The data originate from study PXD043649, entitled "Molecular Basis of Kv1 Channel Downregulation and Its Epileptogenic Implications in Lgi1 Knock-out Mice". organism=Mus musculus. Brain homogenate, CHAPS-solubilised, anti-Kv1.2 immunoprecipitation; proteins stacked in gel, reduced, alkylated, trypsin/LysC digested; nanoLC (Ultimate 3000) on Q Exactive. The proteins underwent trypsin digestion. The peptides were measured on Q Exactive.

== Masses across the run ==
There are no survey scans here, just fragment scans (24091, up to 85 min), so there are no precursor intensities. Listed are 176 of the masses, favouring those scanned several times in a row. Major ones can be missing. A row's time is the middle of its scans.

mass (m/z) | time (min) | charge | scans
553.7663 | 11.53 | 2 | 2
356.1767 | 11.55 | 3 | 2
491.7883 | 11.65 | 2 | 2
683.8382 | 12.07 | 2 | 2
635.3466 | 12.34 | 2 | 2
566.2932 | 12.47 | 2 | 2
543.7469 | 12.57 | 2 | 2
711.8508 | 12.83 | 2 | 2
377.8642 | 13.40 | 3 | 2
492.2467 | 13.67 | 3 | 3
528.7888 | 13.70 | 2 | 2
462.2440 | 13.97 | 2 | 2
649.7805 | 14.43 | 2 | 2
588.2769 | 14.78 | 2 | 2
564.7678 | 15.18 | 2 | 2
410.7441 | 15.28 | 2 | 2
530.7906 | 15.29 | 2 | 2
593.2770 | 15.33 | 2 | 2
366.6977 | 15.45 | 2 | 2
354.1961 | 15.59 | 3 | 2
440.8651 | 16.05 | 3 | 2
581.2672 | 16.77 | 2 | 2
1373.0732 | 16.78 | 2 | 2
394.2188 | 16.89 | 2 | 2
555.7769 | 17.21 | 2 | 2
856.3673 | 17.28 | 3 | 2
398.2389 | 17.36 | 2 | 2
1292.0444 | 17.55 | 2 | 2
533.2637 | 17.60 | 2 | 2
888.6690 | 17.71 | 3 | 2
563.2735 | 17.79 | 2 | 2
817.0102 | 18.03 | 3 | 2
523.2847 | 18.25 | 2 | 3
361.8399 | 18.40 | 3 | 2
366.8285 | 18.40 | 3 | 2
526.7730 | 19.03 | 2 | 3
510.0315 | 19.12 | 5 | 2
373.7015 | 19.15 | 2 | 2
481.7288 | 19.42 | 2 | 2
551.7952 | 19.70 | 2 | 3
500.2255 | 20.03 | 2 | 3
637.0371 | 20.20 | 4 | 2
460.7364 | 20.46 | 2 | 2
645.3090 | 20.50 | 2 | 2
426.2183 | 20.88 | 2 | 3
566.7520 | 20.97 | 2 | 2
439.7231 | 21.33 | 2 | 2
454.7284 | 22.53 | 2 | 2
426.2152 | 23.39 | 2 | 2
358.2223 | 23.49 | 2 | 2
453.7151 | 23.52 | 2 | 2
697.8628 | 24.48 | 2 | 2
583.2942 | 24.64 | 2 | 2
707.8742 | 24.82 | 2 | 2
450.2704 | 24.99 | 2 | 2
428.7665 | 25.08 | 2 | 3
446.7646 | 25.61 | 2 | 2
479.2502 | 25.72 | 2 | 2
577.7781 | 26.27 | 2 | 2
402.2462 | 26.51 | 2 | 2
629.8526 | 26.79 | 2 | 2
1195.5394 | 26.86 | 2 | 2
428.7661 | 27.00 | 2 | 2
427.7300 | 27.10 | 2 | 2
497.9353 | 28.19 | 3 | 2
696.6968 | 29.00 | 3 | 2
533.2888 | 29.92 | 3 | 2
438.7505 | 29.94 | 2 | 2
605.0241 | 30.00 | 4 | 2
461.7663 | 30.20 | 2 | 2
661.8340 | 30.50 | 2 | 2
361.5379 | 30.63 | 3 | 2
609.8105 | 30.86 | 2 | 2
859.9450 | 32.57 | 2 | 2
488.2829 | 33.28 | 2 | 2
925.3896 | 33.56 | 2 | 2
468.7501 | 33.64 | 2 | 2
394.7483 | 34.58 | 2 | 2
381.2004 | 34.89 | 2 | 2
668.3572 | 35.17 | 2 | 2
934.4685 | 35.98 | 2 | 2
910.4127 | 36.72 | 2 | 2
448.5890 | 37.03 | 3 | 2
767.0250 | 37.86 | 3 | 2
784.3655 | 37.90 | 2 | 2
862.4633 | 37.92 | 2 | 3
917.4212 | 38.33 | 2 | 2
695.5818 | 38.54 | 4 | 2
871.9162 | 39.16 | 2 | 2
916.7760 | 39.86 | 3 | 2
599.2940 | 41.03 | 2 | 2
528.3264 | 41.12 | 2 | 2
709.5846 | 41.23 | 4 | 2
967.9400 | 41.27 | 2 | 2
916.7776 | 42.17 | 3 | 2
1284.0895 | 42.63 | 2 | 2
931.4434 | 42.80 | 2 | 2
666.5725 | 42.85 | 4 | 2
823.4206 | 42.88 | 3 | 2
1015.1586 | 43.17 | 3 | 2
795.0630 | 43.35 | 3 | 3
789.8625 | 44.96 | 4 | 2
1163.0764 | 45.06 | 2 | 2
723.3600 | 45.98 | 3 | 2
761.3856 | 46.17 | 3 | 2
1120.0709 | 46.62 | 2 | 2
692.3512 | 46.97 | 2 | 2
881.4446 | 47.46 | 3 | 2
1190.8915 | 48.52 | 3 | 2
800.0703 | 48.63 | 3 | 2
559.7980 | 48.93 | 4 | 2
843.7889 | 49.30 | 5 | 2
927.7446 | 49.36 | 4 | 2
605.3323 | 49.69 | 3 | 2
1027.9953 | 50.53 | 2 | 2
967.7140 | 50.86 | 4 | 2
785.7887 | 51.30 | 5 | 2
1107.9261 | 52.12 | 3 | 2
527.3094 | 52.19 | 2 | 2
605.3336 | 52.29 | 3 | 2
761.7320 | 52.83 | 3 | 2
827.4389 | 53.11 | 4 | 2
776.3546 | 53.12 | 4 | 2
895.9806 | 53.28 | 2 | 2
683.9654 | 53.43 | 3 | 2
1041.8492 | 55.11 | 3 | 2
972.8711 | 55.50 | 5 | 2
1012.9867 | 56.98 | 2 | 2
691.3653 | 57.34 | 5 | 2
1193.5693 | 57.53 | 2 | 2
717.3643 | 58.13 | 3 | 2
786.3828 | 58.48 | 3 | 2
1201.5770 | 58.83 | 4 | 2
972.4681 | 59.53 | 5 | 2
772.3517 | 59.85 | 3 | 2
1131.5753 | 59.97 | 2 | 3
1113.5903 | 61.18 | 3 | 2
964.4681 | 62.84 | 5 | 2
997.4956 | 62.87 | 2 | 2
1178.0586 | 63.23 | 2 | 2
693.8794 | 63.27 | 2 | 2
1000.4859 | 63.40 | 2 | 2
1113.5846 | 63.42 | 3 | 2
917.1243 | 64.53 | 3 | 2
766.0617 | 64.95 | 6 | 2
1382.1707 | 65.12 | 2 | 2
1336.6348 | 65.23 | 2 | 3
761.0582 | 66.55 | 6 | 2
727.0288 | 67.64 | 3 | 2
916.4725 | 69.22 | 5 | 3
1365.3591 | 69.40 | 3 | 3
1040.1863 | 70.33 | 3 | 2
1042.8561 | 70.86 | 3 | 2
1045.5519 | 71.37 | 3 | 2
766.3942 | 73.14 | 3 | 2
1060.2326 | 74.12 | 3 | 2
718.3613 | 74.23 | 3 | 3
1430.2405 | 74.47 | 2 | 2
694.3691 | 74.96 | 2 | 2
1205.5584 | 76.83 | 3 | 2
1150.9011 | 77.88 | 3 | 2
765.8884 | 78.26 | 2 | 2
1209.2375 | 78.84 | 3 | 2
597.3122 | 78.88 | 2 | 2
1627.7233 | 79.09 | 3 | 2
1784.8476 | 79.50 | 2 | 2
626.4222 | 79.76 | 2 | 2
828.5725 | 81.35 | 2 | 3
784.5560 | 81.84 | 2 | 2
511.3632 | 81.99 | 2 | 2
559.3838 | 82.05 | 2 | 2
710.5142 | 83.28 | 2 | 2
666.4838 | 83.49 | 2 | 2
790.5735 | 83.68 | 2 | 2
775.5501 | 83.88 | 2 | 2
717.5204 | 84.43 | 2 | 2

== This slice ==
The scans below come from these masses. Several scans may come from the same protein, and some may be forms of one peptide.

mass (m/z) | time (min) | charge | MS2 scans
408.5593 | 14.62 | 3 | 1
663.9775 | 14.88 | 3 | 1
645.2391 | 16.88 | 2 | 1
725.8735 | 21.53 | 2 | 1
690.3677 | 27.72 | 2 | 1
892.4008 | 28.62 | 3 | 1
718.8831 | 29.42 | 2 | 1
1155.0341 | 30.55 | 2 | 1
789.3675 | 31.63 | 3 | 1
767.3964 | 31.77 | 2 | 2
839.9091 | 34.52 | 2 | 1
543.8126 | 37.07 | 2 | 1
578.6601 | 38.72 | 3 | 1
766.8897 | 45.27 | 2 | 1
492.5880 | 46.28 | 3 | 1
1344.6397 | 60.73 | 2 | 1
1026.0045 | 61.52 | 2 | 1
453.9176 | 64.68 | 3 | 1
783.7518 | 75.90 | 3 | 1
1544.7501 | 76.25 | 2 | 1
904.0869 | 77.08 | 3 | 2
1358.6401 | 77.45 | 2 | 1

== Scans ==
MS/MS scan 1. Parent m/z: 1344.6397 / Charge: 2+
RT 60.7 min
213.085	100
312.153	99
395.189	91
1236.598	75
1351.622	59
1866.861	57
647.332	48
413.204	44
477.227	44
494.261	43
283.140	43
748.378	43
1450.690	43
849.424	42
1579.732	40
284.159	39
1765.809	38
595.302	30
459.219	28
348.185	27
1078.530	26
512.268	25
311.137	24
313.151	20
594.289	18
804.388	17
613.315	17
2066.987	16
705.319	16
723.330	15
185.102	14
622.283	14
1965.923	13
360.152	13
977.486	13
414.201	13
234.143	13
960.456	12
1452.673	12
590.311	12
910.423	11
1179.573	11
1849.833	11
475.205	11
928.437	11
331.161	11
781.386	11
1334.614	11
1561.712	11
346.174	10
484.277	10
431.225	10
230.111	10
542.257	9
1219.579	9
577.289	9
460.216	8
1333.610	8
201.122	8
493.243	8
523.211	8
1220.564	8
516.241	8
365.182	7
Fragment annotation: 234.14 [y2], 348.19 [y3], 477.23 [y4], 590.31 [y5], 647.33 [y6], 748.38 [y7], 849.42 [y8], 977.49 [y9], 1078.53 [y10], 1179.57 [y11], 1236.60 [y12], 1351.62 [y13], 1450.69 [y14], 1579.73 [y15], 1765.81 [y16], 1866.86 [y17], 1965.92 [y18], 2066.99 [y19], 311.14 [b2], 523.21 [b4], 622.28 [b5], 723.33 [b6], 331.16 [y3-NH3], 459.22 [y4-H2O], 960.46 [y9-NH3], 1219.58 [y12-NH3], 1333.61 [y13-H2O], 1561.71 [y15-H2O], 1849.83 [y17-NH3], 705.32 [b6-H2O], 804.39 [b7-H2O], 1220.56 [b10-H2O], 283.14 [a2], 594.29 [a5], 201.12 [VT internal], 213.09 [PD internal], 230.11 [TQ internal], 312.15 [PDV internal], 360.15 [FPD internal], 512.27 [PDVTV internal], 516.24 [VTWE internal], 613.32 [PDVTVT internal], 1334.61 [y13-H2O M+1]
Candidate: YFPDVTVTWEVDGTTQTTGIENSK, high, 99%

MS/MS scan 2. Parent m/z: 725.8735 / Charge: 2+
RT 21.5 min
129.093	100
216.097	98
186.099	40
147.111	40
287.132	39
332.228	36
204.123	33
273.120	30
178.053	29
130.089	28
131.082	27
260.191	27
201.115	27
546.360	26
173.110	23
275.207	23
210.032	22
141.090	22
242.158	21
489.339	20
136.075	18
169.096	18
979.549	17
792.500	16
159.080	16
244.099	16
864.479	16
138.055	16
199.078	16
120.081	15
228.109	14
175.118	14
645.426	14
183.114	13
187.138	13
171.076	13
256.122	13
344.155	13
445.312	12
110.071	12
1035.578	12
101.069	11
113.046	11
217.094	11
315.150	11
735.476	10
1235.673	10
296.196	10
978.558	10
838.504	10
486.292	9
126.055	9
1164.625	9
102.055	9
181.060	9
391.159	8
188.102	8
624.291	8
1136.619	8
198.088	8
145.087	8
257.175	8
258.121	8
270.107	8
Fragment annotation: 147.11 [y1], 332.23 [y2], 445.31 [y3], 546.36 [y4], 645.43 [y5], 792.50 [y6], 1035.58 [y8], 1164.63 [y9], 1235.67 [y10], 216.10 [b2], 287.13 [b3], 198.09 [b2-H2O], 270.11 [b3-NH3], 188.10 [a2], 391.16 [NEF internal], 102.06 [imm E], 120.08 [imm F]
Candidate: TNAENEFVTIK(+57.02)K, medium, 70%; something unlisted, very low, 30%

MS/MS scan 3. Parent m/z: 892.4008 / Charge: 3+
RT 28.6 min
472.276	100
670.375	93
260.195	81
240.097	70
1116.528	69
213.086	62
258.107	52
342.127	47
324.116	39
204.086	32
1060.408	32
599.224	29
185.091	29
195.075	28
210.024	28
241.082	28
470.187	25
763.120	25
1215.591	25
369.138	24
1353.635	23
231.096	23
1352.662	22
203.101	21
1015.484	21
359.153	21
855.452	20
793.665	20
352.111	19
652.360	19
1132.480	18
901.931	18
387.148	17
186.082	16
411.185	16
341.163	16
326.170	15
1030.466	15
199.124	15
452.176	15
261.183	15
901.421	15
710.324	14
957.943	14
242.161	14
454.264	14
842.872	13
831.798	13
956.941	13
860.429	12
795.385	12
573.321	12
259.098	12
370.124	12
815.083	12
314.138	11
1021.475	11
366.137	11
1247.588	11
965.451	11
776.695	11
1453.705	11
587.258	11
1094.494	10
Fragment annotation: 260.20 [y2], 472.28 [y4], 573.32 [y5], 670.38 [y6], 855.45 [y8], 1015.48 [y9], 1116.53 [y10], 1215.59 [y11], 1352.66 [y12], 1453.71 [y13], 901.42 [y16 2+], 965.45 [y17 2+], 1094.49 [y19 2+], 231.10 [b2], 454.26 [y4-H2O], 652.36 [y6-H2O], 956.94 [y17-NH3 2+], 1021.48 [y18-NH3 2+], 213.09 [b2-H2O], 342.13 [b3-H2O], 470.19 [b4-H2O], 599.22 [b5-H2O], 203.10 [a2], 240.10 [EQ-H2O internal], 258.11 [EQ internal], 326.17 [PDL internal], 359.15 [TEQ internal], 369.14 [EQE-H2O internal], 387.15 [EQE internal], 411.19 [PTPD internal]
Candidate: ETEQEEQGQYTHVTC(+57.02)GQPTPDLK, high, 99%

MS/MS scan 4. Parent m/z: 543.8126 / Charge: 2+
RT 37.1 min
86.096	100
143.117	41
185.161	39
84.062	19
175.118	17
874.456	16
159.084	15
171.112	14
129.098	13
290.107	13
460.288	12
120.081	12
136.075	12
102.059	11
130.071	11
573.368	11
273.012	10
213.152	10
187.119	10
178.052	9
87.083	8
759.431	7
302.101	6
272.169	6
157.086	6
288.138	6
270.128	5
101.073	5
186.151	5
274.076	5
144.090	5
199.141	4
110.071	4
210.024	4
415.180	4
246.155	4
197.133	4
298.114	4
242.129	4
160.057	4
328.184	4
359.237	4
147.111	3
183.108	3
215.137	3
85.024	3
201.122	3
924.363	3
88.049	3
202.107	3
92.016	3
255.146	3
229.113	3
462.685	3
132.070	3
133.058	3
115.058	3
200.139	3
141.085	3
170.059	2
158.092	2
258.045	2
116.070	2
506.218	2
Fragment annotation: 175.12 [y1], 246.16 [y2], 359.24 [y3], 460.29 [y4], 573.37 [y5], 759.43 [y6], 874.46 [y7], 328.18 [b3], 158.09 [y1-NH3], 185.16 [a2], 415.18 [LDE(+57.02) internal], 86.10 [imm L/I]
Candidate: VLDE(+57.02)LTLAR, fairly high, 90%

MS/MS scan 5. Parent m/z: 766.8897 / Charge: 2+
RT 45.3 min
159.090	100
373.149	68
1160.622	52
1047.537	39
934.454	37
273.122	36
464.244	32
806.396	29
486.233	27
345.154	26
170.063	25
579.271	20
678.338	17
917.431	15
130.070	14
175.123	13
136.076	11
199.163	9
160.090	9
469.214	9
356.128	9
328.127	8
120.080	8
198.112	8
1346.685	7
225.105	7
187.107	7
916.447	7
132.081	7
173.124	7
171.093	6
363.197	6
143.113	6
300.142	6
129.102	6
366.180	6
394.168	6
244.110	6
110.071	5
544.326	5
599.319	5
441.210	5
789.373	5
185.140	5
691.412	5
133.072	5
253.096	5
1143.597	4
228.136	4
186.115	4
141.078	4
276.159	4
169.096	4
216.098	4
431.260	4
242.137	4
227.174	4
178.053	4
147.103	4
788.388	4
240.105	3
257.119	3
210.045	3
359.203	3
Fragment annotation: 363.20 [y3], 464.24 [y4], 579.27 [y5], 678.34 [y6], 806.40 [y7], 934.45 [y8], 1047.54 [y9], 1160.62 [y10], 1346.69 [y11], 373.15 [b2], 486.23 [b3], 599.32 [b4], 788.39 [y7-H2O], 789.37 [y7-NH3], 916.45 [y8-H2O], 917.43 [y8-NH3], 1143.60 [y10-NH3], 345.15 [a2], 227.17 [LL internal], 159.09 [imm W]
Candidate: WE(+57.02)LLQQVDTSTR, fairly high, 85%; (+57.02)-WELLQQVDTSTR, very low, 5%
Localization is not certain.

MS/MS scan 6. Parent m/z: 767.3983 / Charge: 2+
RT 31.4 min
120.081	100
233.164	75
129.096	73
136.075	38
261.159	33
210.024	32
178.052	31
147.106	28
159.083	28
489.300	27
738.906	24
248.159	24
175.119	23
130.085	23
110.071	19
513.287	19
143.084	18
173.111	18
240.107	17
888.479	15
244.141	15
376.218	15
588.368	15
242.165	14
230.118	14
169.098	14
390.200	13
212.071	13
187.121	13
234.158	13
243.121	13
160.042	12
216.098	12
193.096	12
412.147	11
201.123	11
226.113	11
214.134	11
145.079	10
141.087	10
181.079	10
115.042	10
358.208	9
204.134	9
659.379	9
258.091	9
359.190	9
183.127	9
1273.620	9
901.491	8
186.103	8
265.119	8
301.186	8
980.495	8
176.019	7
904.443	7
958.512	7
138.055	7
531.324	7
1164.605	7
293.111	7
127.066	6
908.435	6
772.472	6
Fragment annotation: no assignments
Candidate: not identified

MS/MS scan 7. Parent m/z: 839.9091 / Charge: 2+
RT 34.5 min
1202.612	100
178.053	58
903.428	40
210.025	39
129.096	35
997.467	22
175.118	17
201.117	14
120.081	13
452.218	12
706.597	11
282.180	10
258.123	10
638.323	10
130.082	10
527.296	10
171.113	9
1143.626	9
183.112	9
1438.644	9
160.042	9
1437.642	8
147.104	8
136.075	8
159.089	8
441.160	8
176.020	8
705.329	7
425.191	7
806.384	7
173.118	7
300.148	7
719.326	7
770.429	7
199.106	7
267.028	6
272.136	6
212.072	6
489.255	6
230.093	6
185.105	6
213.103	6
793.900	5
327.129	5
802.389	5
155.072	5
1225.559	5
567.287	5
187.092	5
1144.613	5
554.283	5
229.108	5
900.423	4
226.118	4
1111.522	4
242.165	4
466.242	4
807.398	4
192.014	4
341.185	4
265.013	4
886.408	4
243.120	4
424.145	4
Fragment annotation: 175.12 [y1], 466.24 [y4], 567.29 [y5], 638.32 [y6], 900.42 [y8], 997.47 [y9], 1111.52 [y10], 1225.56 [y11], 1437.64 [y13], 719.33 [y13 2+], 120.08 [imm F], 136.08 [imm Y], 1438.64 [y13 M+1]
Candidate: KIPDNNPFDATAGYR, high, 99%

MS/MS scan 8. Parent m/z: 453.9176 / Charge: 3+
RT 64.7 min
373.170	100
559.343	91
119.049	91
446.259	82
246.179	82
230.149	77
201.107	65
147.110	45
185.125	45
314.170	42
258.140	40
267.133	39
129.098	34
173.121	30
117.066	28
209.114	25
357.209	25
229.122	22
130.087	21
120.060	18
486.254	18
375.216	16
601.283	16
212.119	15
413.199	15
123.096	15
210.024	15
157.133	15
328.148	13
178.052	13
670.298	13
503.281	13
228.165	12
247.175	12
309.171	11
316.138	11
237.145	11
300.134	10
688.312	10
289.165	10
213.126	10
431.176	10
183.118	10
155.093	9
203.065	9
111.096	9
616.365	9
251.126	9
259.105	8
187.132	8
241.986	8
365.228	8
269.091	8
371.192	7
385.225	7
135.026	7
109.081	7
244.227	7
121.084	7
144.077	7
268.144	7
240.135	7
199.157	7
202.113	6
Fragment annotation: 147.11 [y1], 246.18 [y2], 446.26 [y4], 559.34 [y5], 373.17 [b3], 486.25 [b4], 601.28 [b5], 688.31 [b6], 130.09 [y1-NH3], 357.21 [y3-H2O], 240.14 [b2-H2O], 670.30 [b6-H2O], 117.07 [a1], 230.15 [a2], 203.07 [DS internal], 314.17 [IAE internal], 431.18 [DLDS internal]
Candidate: (+57.02)-SLDLDSIIAEVK, medium, 70%; something unlisted, very low, 30%

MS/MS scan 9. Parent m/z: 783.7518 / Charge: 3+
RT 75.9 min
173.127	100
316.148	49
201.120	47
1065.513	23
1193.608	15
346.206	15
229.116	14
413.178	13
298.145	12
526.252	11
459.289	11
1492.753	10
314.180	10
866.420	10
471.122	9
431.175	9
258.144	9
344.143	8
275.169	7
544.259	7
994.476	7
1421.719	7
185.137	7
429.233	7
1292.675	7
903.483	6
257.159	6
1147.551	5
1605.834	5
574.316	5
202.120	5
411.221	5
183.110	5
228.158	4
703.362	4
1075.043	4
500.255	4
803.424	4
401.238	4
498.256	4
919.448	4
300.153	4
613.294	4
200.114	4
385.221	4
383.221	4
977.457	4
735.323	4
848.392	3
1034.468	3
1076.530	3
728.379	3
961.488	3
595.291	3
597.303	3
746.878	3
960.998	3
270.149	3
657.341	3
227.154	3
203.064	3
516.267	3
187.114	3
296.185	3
Fragment annotation: 275.17 [y2], 346.21 [y3], 459.29 [y4], 574.32 [y5], 703.36 [y6], 866.42 [y7], 994.48 [y8], 1065.51 [y9], 1193.61 [y10], 597.30 [y10 2+], 1292.68 [y11], 1421.72 [y12], 1492.75 [y13], 746.88 [y13 2+], 1605.83 [y14], 803.42 [y14 2+], 903.48 [y16 2+], 961.00 [y17 2+], 1075.04 [y19 2+], 201.12 [b2], 316.15 [b3], 429.23 [b4], 544.26 [b5], 257.16 [y2-H2O], 258.14 [y2-NH3], 977.46 [y8-NH3], 183.11 [b2-H2O], 411.22 [b4-H2O], 526.25 [b5-H2O], 173.13 [a2], 401.24 [a4], 203.06 [DS internal], 229.12 [LD internal], 300.15 [AEV internal], 344.14 [DLD internal], 431.18 [DLDS internal]
Candidate: SLDLDSIIAEVKAQYEDIAQK, high, 99%

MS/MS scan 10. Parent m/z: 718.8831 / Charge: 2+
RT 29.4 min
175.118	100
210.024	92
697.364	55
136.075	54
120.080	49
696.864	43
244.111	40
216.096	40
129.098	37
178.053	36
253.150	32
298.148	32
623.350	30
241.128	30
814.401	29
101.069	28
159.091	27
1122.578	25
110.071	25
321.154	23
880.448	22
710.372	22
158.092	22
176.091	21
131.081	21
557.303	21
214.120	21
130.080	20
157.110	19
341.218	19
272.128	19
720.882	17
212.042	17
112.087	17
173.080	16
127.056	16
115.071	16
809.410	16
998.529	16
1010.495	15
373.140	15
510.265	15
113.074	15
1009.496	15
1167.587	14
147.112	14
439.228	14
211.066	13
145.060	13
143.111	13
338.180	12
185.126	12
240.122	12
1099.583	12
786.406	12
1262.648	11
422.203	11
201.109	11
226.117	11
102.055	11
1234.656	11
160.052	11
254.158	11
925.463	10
Fragment annotation: 175.12 [y1], 338.18 [y2], 439.23 [y3], 510.27 [y4], 623.35 [y5], 880.45 [y7], 1009.50 [y8], 1122.58 [y9], 557.30 [b4], 814.40 [b6], 998.53 [b8], 1099.58 [b9], 1262.65 [b10], 158.09 [y1-NH3], 321.15 [y2-NH3], 422.20 [y3-NH3], 298.15 [b2-NH3], 131.08 [a1], 786.41 [a6], 710.37 [prec-NH3 2+], 102.06 [imm E], 112.09 [imm R-NH3], 136.08 [imm Y], 1010.50 [y8 M+1]
Candidate: (+57.02)-TRLEQEIATYR, low, 40%; TRLE(+57.02)QEIATYR, very low, 10%; something unlisted, low, 50%
Localization is not certain.

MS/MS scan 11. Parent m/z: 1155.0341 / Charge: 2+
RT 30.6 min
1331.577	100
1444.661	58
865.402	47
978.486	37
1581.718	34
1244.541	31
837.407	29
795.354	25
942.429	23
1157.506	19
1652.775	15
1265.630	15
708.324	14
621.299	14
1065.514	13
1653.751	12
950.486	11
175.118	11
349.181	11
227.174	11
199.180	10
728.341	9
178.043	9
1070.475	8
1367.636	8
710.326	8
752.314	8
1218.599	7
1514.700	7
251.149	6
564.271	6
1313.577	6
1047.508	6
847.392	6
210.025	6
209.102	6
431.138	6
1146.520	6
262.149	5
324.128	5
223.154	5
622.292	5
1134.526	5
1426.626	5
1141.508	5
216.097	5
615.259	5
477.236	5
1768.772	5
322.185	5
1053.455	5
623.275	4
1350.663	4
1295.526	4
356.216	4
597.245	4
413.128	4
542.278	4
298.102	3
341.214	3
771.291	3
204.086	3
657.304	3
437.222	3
Fragment annotation: 175.12 [y1], 262.15 [y2], 349.18 [y3], 477.24 [y4], 564.27 [y5], 621.30 [y6], 708.32 [y7], 795.35 [y8], 942.43 [y9], 1070.48 [y10], 1157.51 [y11], 1244.54 [y12], 1331.58 [y13], 1444.66 [y14], 1581.72 [y15], 227.17 [b2], 356.22 [b3], 542.28 [b5], 657.30 [b6], 728.34 [b7], 865.40 [b8], 978.49 [b9], 1065.51 [b10], 1367.64 [b13], 1514.70 [b14], 1053.46 [y10-NH3], 1313.58 [y13-H2O], 710.33 [b7-H2O], 847.39 [b8-H2O], 1047.51 [b10-H2O], 1134.53 [b11-H2O], 199.18 [a2], 837.41 [a8], 950.49 [a9], 1146.52 [prec-NH3 2+], 209.10 [AH internal], 216.10 [SQ internal], 223.15 [HL-CO internal], 251.15 [HL internal], 322.19 [AHL internal], 324.13 [DAH internal], 431.14 [EGED internal]
Candidate: LLEGEDAHLSSSQFSSGSQSSR, high, 99%

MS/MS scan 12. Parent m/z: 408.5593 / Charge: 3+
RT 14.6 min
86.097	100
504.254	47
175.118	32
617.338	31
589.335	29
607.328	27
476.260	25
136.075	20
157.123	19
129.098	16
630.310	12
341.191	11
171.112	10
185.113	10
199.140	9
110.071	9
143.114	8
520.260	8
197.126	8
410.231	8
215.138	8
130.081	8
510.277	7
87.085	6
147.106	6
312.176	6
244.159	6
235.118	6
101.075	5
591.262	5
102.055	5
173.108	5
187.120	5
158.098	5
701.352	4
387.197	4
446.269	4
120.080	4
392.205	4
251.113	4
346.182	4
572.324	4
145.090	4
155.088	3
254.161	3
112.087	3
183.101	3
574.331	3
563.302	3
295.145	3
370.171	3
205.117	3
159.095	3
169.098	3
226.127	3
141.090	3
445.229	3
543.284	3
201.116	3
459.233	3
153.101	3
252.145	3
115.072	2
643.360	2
Fragment annotation: 175.12 [y1], 312.18 [y2], 205.12 [y3 2+], 510.28 [y4], 607.33 [y5], 254.16 [b2], 341.19 [b3], 504.25 [b4], 617.34 [b5], 392.21 [y3-NH3], 476.26 [a4], 235.12 [PH internal], 86.10 [imm L/I], 110.07 [imm H], 112.09 [imm R-NH3], 136.08 [imm Y]
Candidate: RPSYLPTPHR, high, 99%

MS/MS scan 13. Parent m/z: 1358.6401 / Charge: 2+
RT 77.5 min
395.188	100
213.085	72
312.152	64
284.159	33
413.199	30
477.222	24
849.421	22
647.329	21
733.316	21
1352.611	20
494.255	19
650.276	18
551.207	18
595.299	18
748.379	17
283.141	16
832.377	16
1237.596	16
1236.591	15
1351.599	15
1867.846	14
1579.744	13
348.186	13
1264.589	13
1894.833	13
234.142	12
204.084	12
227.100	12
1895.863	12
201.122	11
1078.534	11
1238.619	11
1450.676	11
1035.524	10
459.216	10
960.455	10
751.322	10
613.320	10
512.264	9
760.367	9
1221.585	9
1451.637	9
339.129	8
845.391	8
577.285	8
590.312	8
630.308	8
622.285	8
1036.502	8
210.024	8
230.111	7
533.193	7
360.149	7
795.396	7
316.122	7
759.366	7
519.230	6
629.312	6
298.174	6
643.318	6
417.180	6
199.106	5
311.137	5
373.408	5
Against scan 1, the neutral mass is about 28.00 Da heavier. The peaks in common include that scan's y6, y7, y8, y10, y12, y13, y14 and y15. Moved by the same mass: that scan's b2 to 339.13, b4 to 551.21, b5 to 650.28, b6 to 751.32.
Fragment annotation: 234.14 [y2], 348.19 [y3], 477.22 [y4], 590.31 [y5], 647.33 [y6], 748.38 [y7], 849.42 [y8], 1078.53 [y10], 1236.59 [y12], 1351.60 [y13], 1450.68 [y14], 1579.74 [y15], 339.13 [b2], 551.21 [b4], 650.28 [b5], 751.32 [b6], 1867.85 [b16], 459.22 [y4-H2O], 629.31 [y6-H2O], 630.31 [y6-NH3], 960.46 [y9-NH3], 533.19 [b4-H2O], 733.32 [b6-H2O], 832.38 [b7-H2O], 311.14 [a2], 622.29 [a5], 312.15 [PDV internal], 360.15 [FPD internal], 413.20 [PDVT internal], 512.26 [PDVTV internal], 1237.60 [y12 M+1], 1352.61 [y13 M+1]
Candidate: (+27.99)-YFPDVTVTWEVDGTTQTTGIENSK, fairly high, 85%; something unlisted, very low, 15%

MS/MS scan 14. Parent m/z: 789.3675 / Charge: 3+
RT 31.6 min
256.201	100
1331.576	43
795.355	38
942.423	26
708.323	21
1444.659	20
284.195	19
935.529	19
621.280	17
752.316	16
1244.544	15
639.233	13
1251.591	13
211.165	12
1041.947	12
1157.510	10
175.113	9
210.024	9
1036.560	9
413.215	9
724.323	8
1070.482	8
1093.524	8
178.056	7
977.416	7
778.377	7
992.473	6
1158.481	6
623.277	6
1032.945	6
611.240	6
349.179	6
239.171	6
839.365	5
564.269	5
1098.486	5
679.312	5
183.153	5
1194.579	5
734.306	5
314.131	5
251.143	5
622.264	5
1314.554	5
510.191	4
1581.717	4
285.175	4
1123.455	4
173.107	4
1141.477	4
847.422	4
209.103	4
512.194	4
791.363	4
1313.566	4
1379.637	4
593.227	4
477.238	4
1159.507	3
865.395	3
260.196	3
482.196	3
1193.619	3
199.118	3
Against scan 11, the neutral mass is about 57.03 Da heavier. Recurring here: scan 11's y8, y9, y10, y11, y12, y13, y14 and y15. Shifted by that mass: that scan's b2 to 284.20.
Fragment annotation: 349.18 [y3], 477.24 [y4], 564.27 [y5], 708.32 [y7], 795.36 [y8], 942.42 [y9], 1070.48 [y10], 1157.51 [y11], 1244.54 [y12], 1331.58 [y13], 1444.66 [y14], 1581.72 [y15], 791.36 [y15 2+], 977.42 [y19 2+], 1041.95 [y20 2+], 1098.49 [y21 2+], 284.20 [b2], 1313.57 [y13-H2O], 1314.55 [y13-NH3], 1032.95 [y20-H2O 2+], 256.20 [a2], 209.10 [AH internal]
Candidate: (+57.02)-LLEGEDAHLSSSQFSSGSQSSR, fairly high, 85%; something unlisted, very low, 15%

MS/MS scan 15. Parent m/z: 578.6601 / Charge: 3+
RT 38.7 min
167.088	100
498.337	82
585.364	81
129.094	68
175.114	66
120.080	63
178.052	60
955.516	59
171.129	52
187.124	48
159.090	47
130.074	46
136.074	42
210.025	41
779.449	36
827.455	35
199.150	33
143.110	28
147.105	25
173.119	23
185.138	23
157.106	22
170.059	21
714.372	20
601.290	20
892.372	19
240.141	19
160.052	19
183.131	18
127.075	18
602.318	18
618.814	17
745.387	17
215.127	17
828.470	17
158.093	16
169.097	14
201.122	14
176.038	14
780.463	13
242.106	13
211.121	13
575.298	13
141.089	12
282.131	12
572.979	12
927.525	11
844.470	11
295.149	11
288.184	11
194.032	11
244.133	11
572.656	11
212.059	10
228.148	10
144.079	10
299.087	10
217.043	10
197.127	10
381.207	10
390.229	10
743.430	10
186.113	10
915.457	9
Fragment annotation: 175.11 [y1], 498.34 [y4], 585.36 [y5], 779.45 [y6], 390.23 [y6 2+], 601.29 [b5], 714.37 [b6], 827.46 [b7], 955.52 [b8], 575.30 [b9 2+], 618.81 [b10 2+], 157.11 [y1-H2O], 158.09 [y1-NH3], 197.13 [b2-H2O], 927.53 [a8], 572.66 [prec-H2O 3+], 572.98 [prec-NH3 3+]
Candidate: TLDRDLLQH(+57.02)SPLLR, low, 40%; something unlisted, low, 60%

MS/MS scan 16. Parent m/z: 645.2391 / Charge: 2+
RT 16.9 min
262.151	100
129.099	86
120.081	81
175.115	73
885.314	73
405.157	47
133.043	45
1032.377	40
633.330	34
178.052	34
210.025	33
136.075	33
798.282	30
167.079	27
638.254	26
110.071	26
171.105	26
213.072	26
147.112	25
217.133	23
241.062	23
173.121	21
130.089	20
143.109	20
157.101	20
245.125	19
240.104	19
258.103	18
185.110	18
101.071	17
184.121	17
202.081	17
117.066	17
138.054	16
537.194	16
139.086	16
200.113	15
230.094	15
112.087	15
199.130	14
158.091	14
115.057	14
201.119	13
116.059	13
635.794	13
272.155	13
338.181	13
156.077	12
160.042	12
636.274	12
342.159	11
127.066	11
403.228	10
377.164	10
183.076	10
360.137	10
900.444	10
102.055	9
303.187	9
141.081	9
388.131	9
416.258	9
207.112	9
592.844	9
Fragment annotation: 262.15 [y2], 638.25 [y5], 798.28 [y6], 885.31 [y7], 1032.38 [y8], 405.16 [b3], 158.09 [y1-NH3], 245.13 [y2-NH3], 133.04 [a1], 230.09 [a2], 377.16 [a3], 112.09 [imm R-NH3], 120.08 [imm F]
Candidate: C(+57.02)PFSC(+57.02)TC(+57.02)DSR, high, 99%

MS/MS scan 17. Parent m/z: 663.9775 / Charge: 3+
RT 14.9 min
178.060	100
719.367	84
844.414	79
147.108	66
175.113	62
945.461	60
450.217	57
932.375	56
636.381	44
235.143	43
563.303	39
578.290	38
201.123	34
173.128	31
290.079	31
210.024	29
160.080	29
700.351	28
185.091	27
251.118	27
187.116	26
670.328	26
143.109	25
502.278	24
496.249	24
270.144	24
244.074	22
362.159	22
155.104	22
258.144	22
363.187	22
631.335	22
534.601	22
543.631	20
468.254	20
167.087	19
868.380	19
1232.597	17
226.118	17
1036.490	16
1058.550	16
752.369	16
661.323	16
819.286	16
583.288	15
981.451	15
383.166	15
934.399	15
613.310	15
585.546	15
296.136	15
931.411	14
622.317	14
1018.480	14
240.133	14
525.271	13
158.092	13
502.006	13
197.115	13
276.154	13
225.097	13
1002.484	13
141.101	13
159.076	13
Fragment annotation: 276.15 [y2], 363.19 [y3], 450.22 [y4], 563.30 [y5], 844.41 [y8], 945.46 [y9], 1058.55 [y10], 201.12 [b2], 496.25 [b5], 583.29 [b6], 932.38 [b9], 258.14 [y2-H2O], 578.29 [y11-H2O 2+], 270.14 [b3-H2O], 868.38 [b9-CH4SO], 173.13 [a2], 468.25 [a5], 296.14 [SAH internal], 383.17 [SSAH internal]
Candidate: LSSAHSM(+15.99)SDLTGSHLSSEK, high, 99%

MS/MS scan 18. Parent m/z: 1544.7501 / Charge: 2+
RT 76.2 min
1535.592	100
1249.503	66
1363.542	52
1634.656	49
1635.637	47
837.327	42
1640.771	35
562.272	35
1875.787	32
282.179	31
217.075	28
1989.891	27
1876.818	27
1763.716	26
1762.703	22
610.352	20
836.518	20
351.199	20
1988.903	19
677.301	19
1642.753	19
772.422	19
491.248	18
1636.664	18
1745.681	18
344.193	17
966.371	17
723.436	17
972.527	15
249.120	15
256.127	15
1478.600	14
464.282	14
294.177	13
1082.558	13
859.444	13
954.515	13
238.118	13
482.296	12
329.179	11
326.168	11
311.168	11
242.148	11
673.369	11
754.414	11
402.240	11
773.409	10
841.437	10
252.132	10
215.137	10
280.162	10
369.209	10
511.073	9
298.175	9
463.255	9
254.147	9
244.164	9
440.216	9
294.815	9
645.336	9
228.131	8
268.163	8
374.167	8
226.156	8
Fragment annotation: 402.24 [y3], 562.27 [y4], 677.30 [y5], 837.33 [y6], 966.37 [y7], 1249.50 [y9], 1363.54 [y10], 1478.60 [y11], 1535.59 [y12], 1634.66 [y13], 1762.70 [y14], 1875.79 [y15], 1988.90 [y16], 215.14 [b2], 491.25 [b4], 772.42 [b7], 859.44 [b8], 972.53 [b9], 1745.68 [y14-NH3], 344.19 [b3-H2O], 754.41 [b7-H2O], 841.44 [b8-H2O], 954.52 [b9-H2O], 463.26 [a4], 228.13 [QV internal], 242.15 [LQ internal], 249.12 [TF internal], 282.18 [PLA internal], 311.17 [SLQ-H2O internal], 329.18 [SLQ internal], 369.21 [PLAS internal], 374.17 [FEP internal], 482.30 [PLASL internal], 610.35 [PLASLQ internal], 1763.72 [y14 M+1], 1989.89 [y16 M+1]
Candidate: LTFEPLASLQLLQVGDNPWEC(+57.02)DC(+57.02)NLR, high, 99%

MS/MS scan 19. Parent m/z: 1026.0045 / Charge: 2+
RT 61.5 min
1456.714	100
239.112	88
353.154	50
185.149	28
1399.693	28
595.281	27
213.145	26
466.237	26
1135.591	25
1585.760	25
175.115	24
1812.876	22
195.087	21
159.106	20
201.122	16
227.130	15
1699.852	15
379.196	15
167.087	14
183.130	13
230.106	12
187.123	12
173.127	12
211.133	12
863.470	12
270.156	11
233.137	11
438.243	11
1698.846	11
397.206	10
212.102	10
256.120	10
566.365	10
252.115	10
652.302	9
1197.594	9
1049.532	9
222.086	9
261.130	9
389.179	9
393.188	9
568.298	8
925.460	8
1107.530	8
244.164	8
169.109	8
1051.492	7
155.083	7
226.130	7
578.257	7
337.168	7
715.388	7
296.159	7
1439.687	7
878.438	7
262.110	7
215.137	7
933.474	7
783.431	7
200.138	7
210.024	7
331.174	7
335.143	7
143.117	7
Fragment annotation: 175.12 [y1], 863.47 [y7], 1049.53 [y8], 1456.71 [y11], 1585.76 [y12], 1698.85 [y13], 1812.88 [y14], 239.11 [b2], 353.15 [b3], 466.24 [b4], 595.28 [b5], 1439.69 [y11-NH3], 335.14 [b3-H2O], 578.26 [b5-NH3], 438.24 [a4], 1699.85 [y13 M+1]
Candidate: THNLEPYFE(+57.02)SFINNLR, low, 40%; something unlisted, low, 60%

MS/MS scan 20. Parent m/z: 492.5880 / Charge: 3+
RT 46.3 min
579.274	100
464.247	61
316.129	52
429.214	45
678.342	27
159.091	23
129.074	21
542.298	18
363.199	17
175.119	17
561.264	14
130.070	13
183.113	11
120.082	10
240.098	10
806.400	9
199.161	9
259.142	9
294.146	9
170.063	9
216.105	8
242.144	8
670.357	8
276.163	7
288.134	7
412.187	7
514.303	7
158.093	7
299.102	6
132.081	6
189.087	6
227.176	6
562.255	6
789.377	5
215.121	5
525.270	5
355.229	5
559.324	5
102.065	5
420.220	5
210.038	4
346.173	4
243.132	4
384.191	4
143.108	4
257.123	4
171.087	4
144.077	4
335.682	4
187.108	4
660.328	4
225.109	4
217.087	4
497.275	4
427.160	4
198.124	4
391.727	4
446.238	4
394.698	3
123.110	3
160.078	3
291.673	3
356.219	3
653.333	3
Relative to scan 5, this peptide measures about 57.02 Da lighter. Recurring here: scan 5's y3, y4, y5, y6 and y7. Moved by the same mass: scan 5's b2 to 316.13, b3 to 429.21, b4 to 542.30.
Fragment annotation: 175.12 [y1], 276.16 [y2], 363.20 [y3], 464.25 [y4], 579.27 [y5], 678.34 [y6], 806.40 [y7], 316.13 [b2], 429.21 [b3], 542.30 [b4], 670.36 [b5], 158.09 [y1-NH3], 259.14 [y2-NH3], 346.17 [y3-NH3], 446.24 [y4-H2O], 561.26 [y5-H2O], 660.33 [y6-H2O], 789.38 [y7-NH3], 394.70 [y7-H2O 2+], 653.33 [b5-NH3], 288.13 [a2], 514.30 [a4], 189.09 [TS internal], 227.18 [LL internal], 243.13 [EL internal], 257.12 [QQ internal], 356.22 [ELL internal], 159.09 [imm W]
Candidate: WELLQQVDTSTR, high, 99%

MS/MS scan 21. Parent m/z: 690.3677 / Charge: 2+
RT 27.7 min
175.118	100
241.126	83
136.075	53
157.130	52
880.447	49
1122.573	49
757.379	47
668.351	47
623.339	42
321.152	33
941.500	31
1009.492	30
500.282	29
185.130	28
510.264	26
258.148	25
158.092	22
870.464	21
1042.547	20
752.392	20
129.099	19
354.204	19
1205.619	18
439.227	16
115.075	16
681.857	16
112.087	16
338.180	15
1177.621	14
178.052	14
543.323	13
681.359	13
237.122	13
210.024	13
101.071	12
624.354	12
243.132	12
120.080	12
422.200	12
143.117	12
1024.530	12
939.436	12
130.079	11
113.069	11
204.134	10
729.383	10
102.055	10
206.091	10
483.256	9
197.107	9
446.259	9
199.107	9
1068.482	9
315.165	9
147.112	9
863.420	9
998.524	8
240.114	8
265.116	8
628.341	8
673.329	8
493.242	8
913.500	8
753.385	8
Fragment annotation: 175.12 [y1], 338.18 [y2], 439.23 [y3], 510.26 [y4], 752.39 [y6], 880.45 [y7], 1009.49 [y8], 1122.57 [y9], 500.28 [b4], 628.34 [b5], 757.38 [b6], 870.46 [b7], 941.50 [b8], 1042.55 [b9], 1205.62 [b10], 158.09 [y1-NH3], 321.15 [y2-NH3], 422.20 [y3-NH3], 493.24 [y4-NH3], 863.42 [y7-NH3], 241.13 [b2-NH3], 483.26 [b4-NH3], 1024.53 [b9-H2O], 729.38 [a6], 913.50 [a8], 1177.62 [a10], 681.36 [prec-H2O 2+], 681.86 [prec-NH3 2+], 237.12 [TY-CO internal], 243.13 [LE internal], 265.12 [TY internal], 101.07 [imm Q], 102.06 [imm E], 112.09 [imm R-NH3], 136.08 [imm Y]
Candidate: TRLEQEIATYR, high, 99%

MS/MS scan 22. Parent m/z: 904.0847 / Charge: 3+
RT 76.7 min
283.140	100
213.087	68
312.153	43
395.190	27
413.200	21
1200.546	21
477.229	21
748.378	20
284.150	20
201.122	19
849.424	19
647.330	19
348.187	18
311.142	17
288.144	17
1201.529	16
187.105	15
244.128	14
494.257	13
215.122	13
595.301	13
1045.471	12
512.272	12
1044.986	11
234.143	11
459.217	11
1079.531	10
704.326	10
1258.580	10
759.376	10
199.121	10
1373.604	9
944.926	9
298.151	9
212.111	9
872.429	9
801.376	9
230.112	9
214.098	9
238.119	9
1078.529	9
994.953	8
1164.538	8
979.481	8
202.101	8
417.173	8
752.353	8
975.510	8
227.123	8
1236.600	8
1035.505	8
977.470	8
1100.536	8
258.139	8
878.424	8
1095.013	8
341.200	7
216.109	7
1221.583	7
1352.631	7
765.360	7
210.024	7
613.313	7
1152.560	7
Relative to scan 1, the neutral mass is about 21.97 Da heavier. The peaks in common include that scan's y3, y4, y6, y7, y8, y9, y10 and y12. Shifted by that mass: that scan's y13 to 1373.60.
Fragment annotation: 234.14 [y2], 348.19 [y3], 477.23 [y4], 647.33 [y6], 748.38 [y7], 849.42 [y8], 977.47 [y9], 1078.53 [y10], 1236.60 [y12], 1373.60 [y13], 801.38 [y15 2+], 944.93 [y17 2+], 1044.99 [y19 2+], 1200.55 [y22 2+], 311.14 [b2], 459.22 [y4-H2O], 230.11 [y4-H2O 2+], 283.14 [a2], 312.15 [PDV internal], 413.20 [PDVT internal], 417.17 [TWE internal], 512.27 [PDVTV internal], 613.31 [PDVTVT internal], 1079.53 [y10 M+1]
Candidate: YFPDVTVTWEVDGTTQTTGIENSK with a sodium ion in place of a proton (+21.982 Da); the site is not settled, fairly high, 90%

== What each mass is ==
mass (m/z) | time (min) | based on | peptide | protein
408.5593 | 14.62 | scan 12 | RPSYLPTPHR | Kcna6
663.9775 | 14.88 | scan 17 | LSSAHSM(+15.99)SDLTGSHLSSEK | Rab11fip2
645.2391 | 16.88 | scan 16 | C(+57.02)PFSC(+57.02)TC(+57.02)DSR | Lrtm2
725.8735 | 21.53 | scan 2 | TNAENEFVTIK(+57.02)K (uncertain) | KRT1 of Homo sapiens (or a close relative), a contaminant, if the peptide is right
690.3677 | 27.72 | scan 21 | TRLEQEIATYR | KRT14 of Homo sapiens (or a close relative), a contaminant
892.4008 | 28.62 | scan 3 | ETEQEEQGQYTHVTC(+57.02)GQPTPDLK | Kcna6
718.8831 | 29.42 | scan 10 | (+57.02)-TRLEQEIATYR (only a guess) | KRT14 of Homo sapiens (or a close relative), a contaminant, if the peptide is right
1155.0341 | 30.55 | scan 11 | LLEGEDAHLSSSQFSSGSQSSR | KRT14 of Homo sapiens (or a close relative), a contaminant
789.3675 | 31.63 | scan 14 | (+57.02)-LLEGEDAHLSSSQFSSGSQSSR | KRT14 of Homo sapiens (or a close relative), a contaminant
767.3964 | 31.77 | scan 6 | no label | -
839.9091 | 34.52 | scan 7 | KIPDNNPFDATAGYR | Rab11fip2
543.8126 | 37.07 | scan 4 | VLDE(+57.02)LTLAR | KRT14 of Homo sapiens (or a close relative), a contaminant
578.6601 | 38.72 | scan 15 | TLDRDLLQH(+57.02)SPLLR (only a guess) | Lrtm2, if the peptide is right
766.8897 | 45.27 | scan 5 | WE(+57.02)LLQQVDTSTR (site uncertain) | KRT1 of Homo sapiens (or a close relative), a contaminant
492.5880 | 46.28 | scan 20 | WELLQQVDTSTR | KRT1 of Homo sapiens (or a close relative), a contaminant
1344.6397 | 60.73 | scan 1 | YFPDVTVTWEVDGTTQTTGIENSK | -
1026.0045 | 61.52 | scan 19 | THNLEPYFE(+57.02)SFINNLR (only a guess) | KRT1 of Homo sapiens (or a close relative), a contaminant, if the peptide is right
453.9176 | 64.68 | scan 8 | (+57.02)-SLDLDSIIAEVK (uncertain) | KRT1 of Homo sapiens (or a close relative), a contaminant, if the peptide is right
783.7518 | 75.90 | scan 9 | SLDLDSIIAEVKAQYEDIAQK | KRT1 of Homo sapiens (or a close relative), a contaminant
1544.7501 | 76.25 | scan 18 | LTFEPLASLQLLQVGDNPWEC(+57.02)DC(+57.02)NLR | Lrtm2
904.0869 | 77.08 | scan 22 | YFPDVTVTWEVDGTTQTTGIENSK and a sodium ion in place of a proton (+21.982 Da), position not fixed by the fragments | -
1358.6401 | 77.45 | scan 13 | (+27.99)-YFPDVTVTWEVDGTTQTTGIENSK | -

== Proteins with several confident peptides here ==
- Scans 3 and 12: 2 peptides of Potassium voltage-gated channel subfamily A member 6 (Kcna6, Q61923). These scans cover residues 468-490 and 509-518 of its 529 residues.
- Scans 4, 11, 14 and 21: 3 peptides of Keratin, type I cytoskeletal 14 (KRT14, P02533, Homo sapiens), a common contaminant. These scans cover residues 224-232, 406-416 and 418-439 of its 472 residues. 2 of the peptides could also come from a close relative. Scan 10 may belong here too.
- Scans 5, 9 and 20: 2 peptides of Keratin, type II cytoskeletal 1 (KRT1, P04264, Homo sapiens), a common contaminant. These scans cover residues 212-223 and 344-364 of its 644 residues. Scans 2, 8 and 19 may belong here too.
- Scans 7 and 17: 2 peptides of Rab11 family-interacting protein 2 (Rab11fip2, G3XA57). These scans cover residues 222-240 and 435-449 of its 512 residues.
- Scans 16 and 18: 2 peptides of Leucine-rich repeat and transmembrane domain-containing protein 2 (Lrtm2, Q8BGX3). These scans cover residues 39-48 and 182-207 of its 370 residues. Scan 15 may belong here too.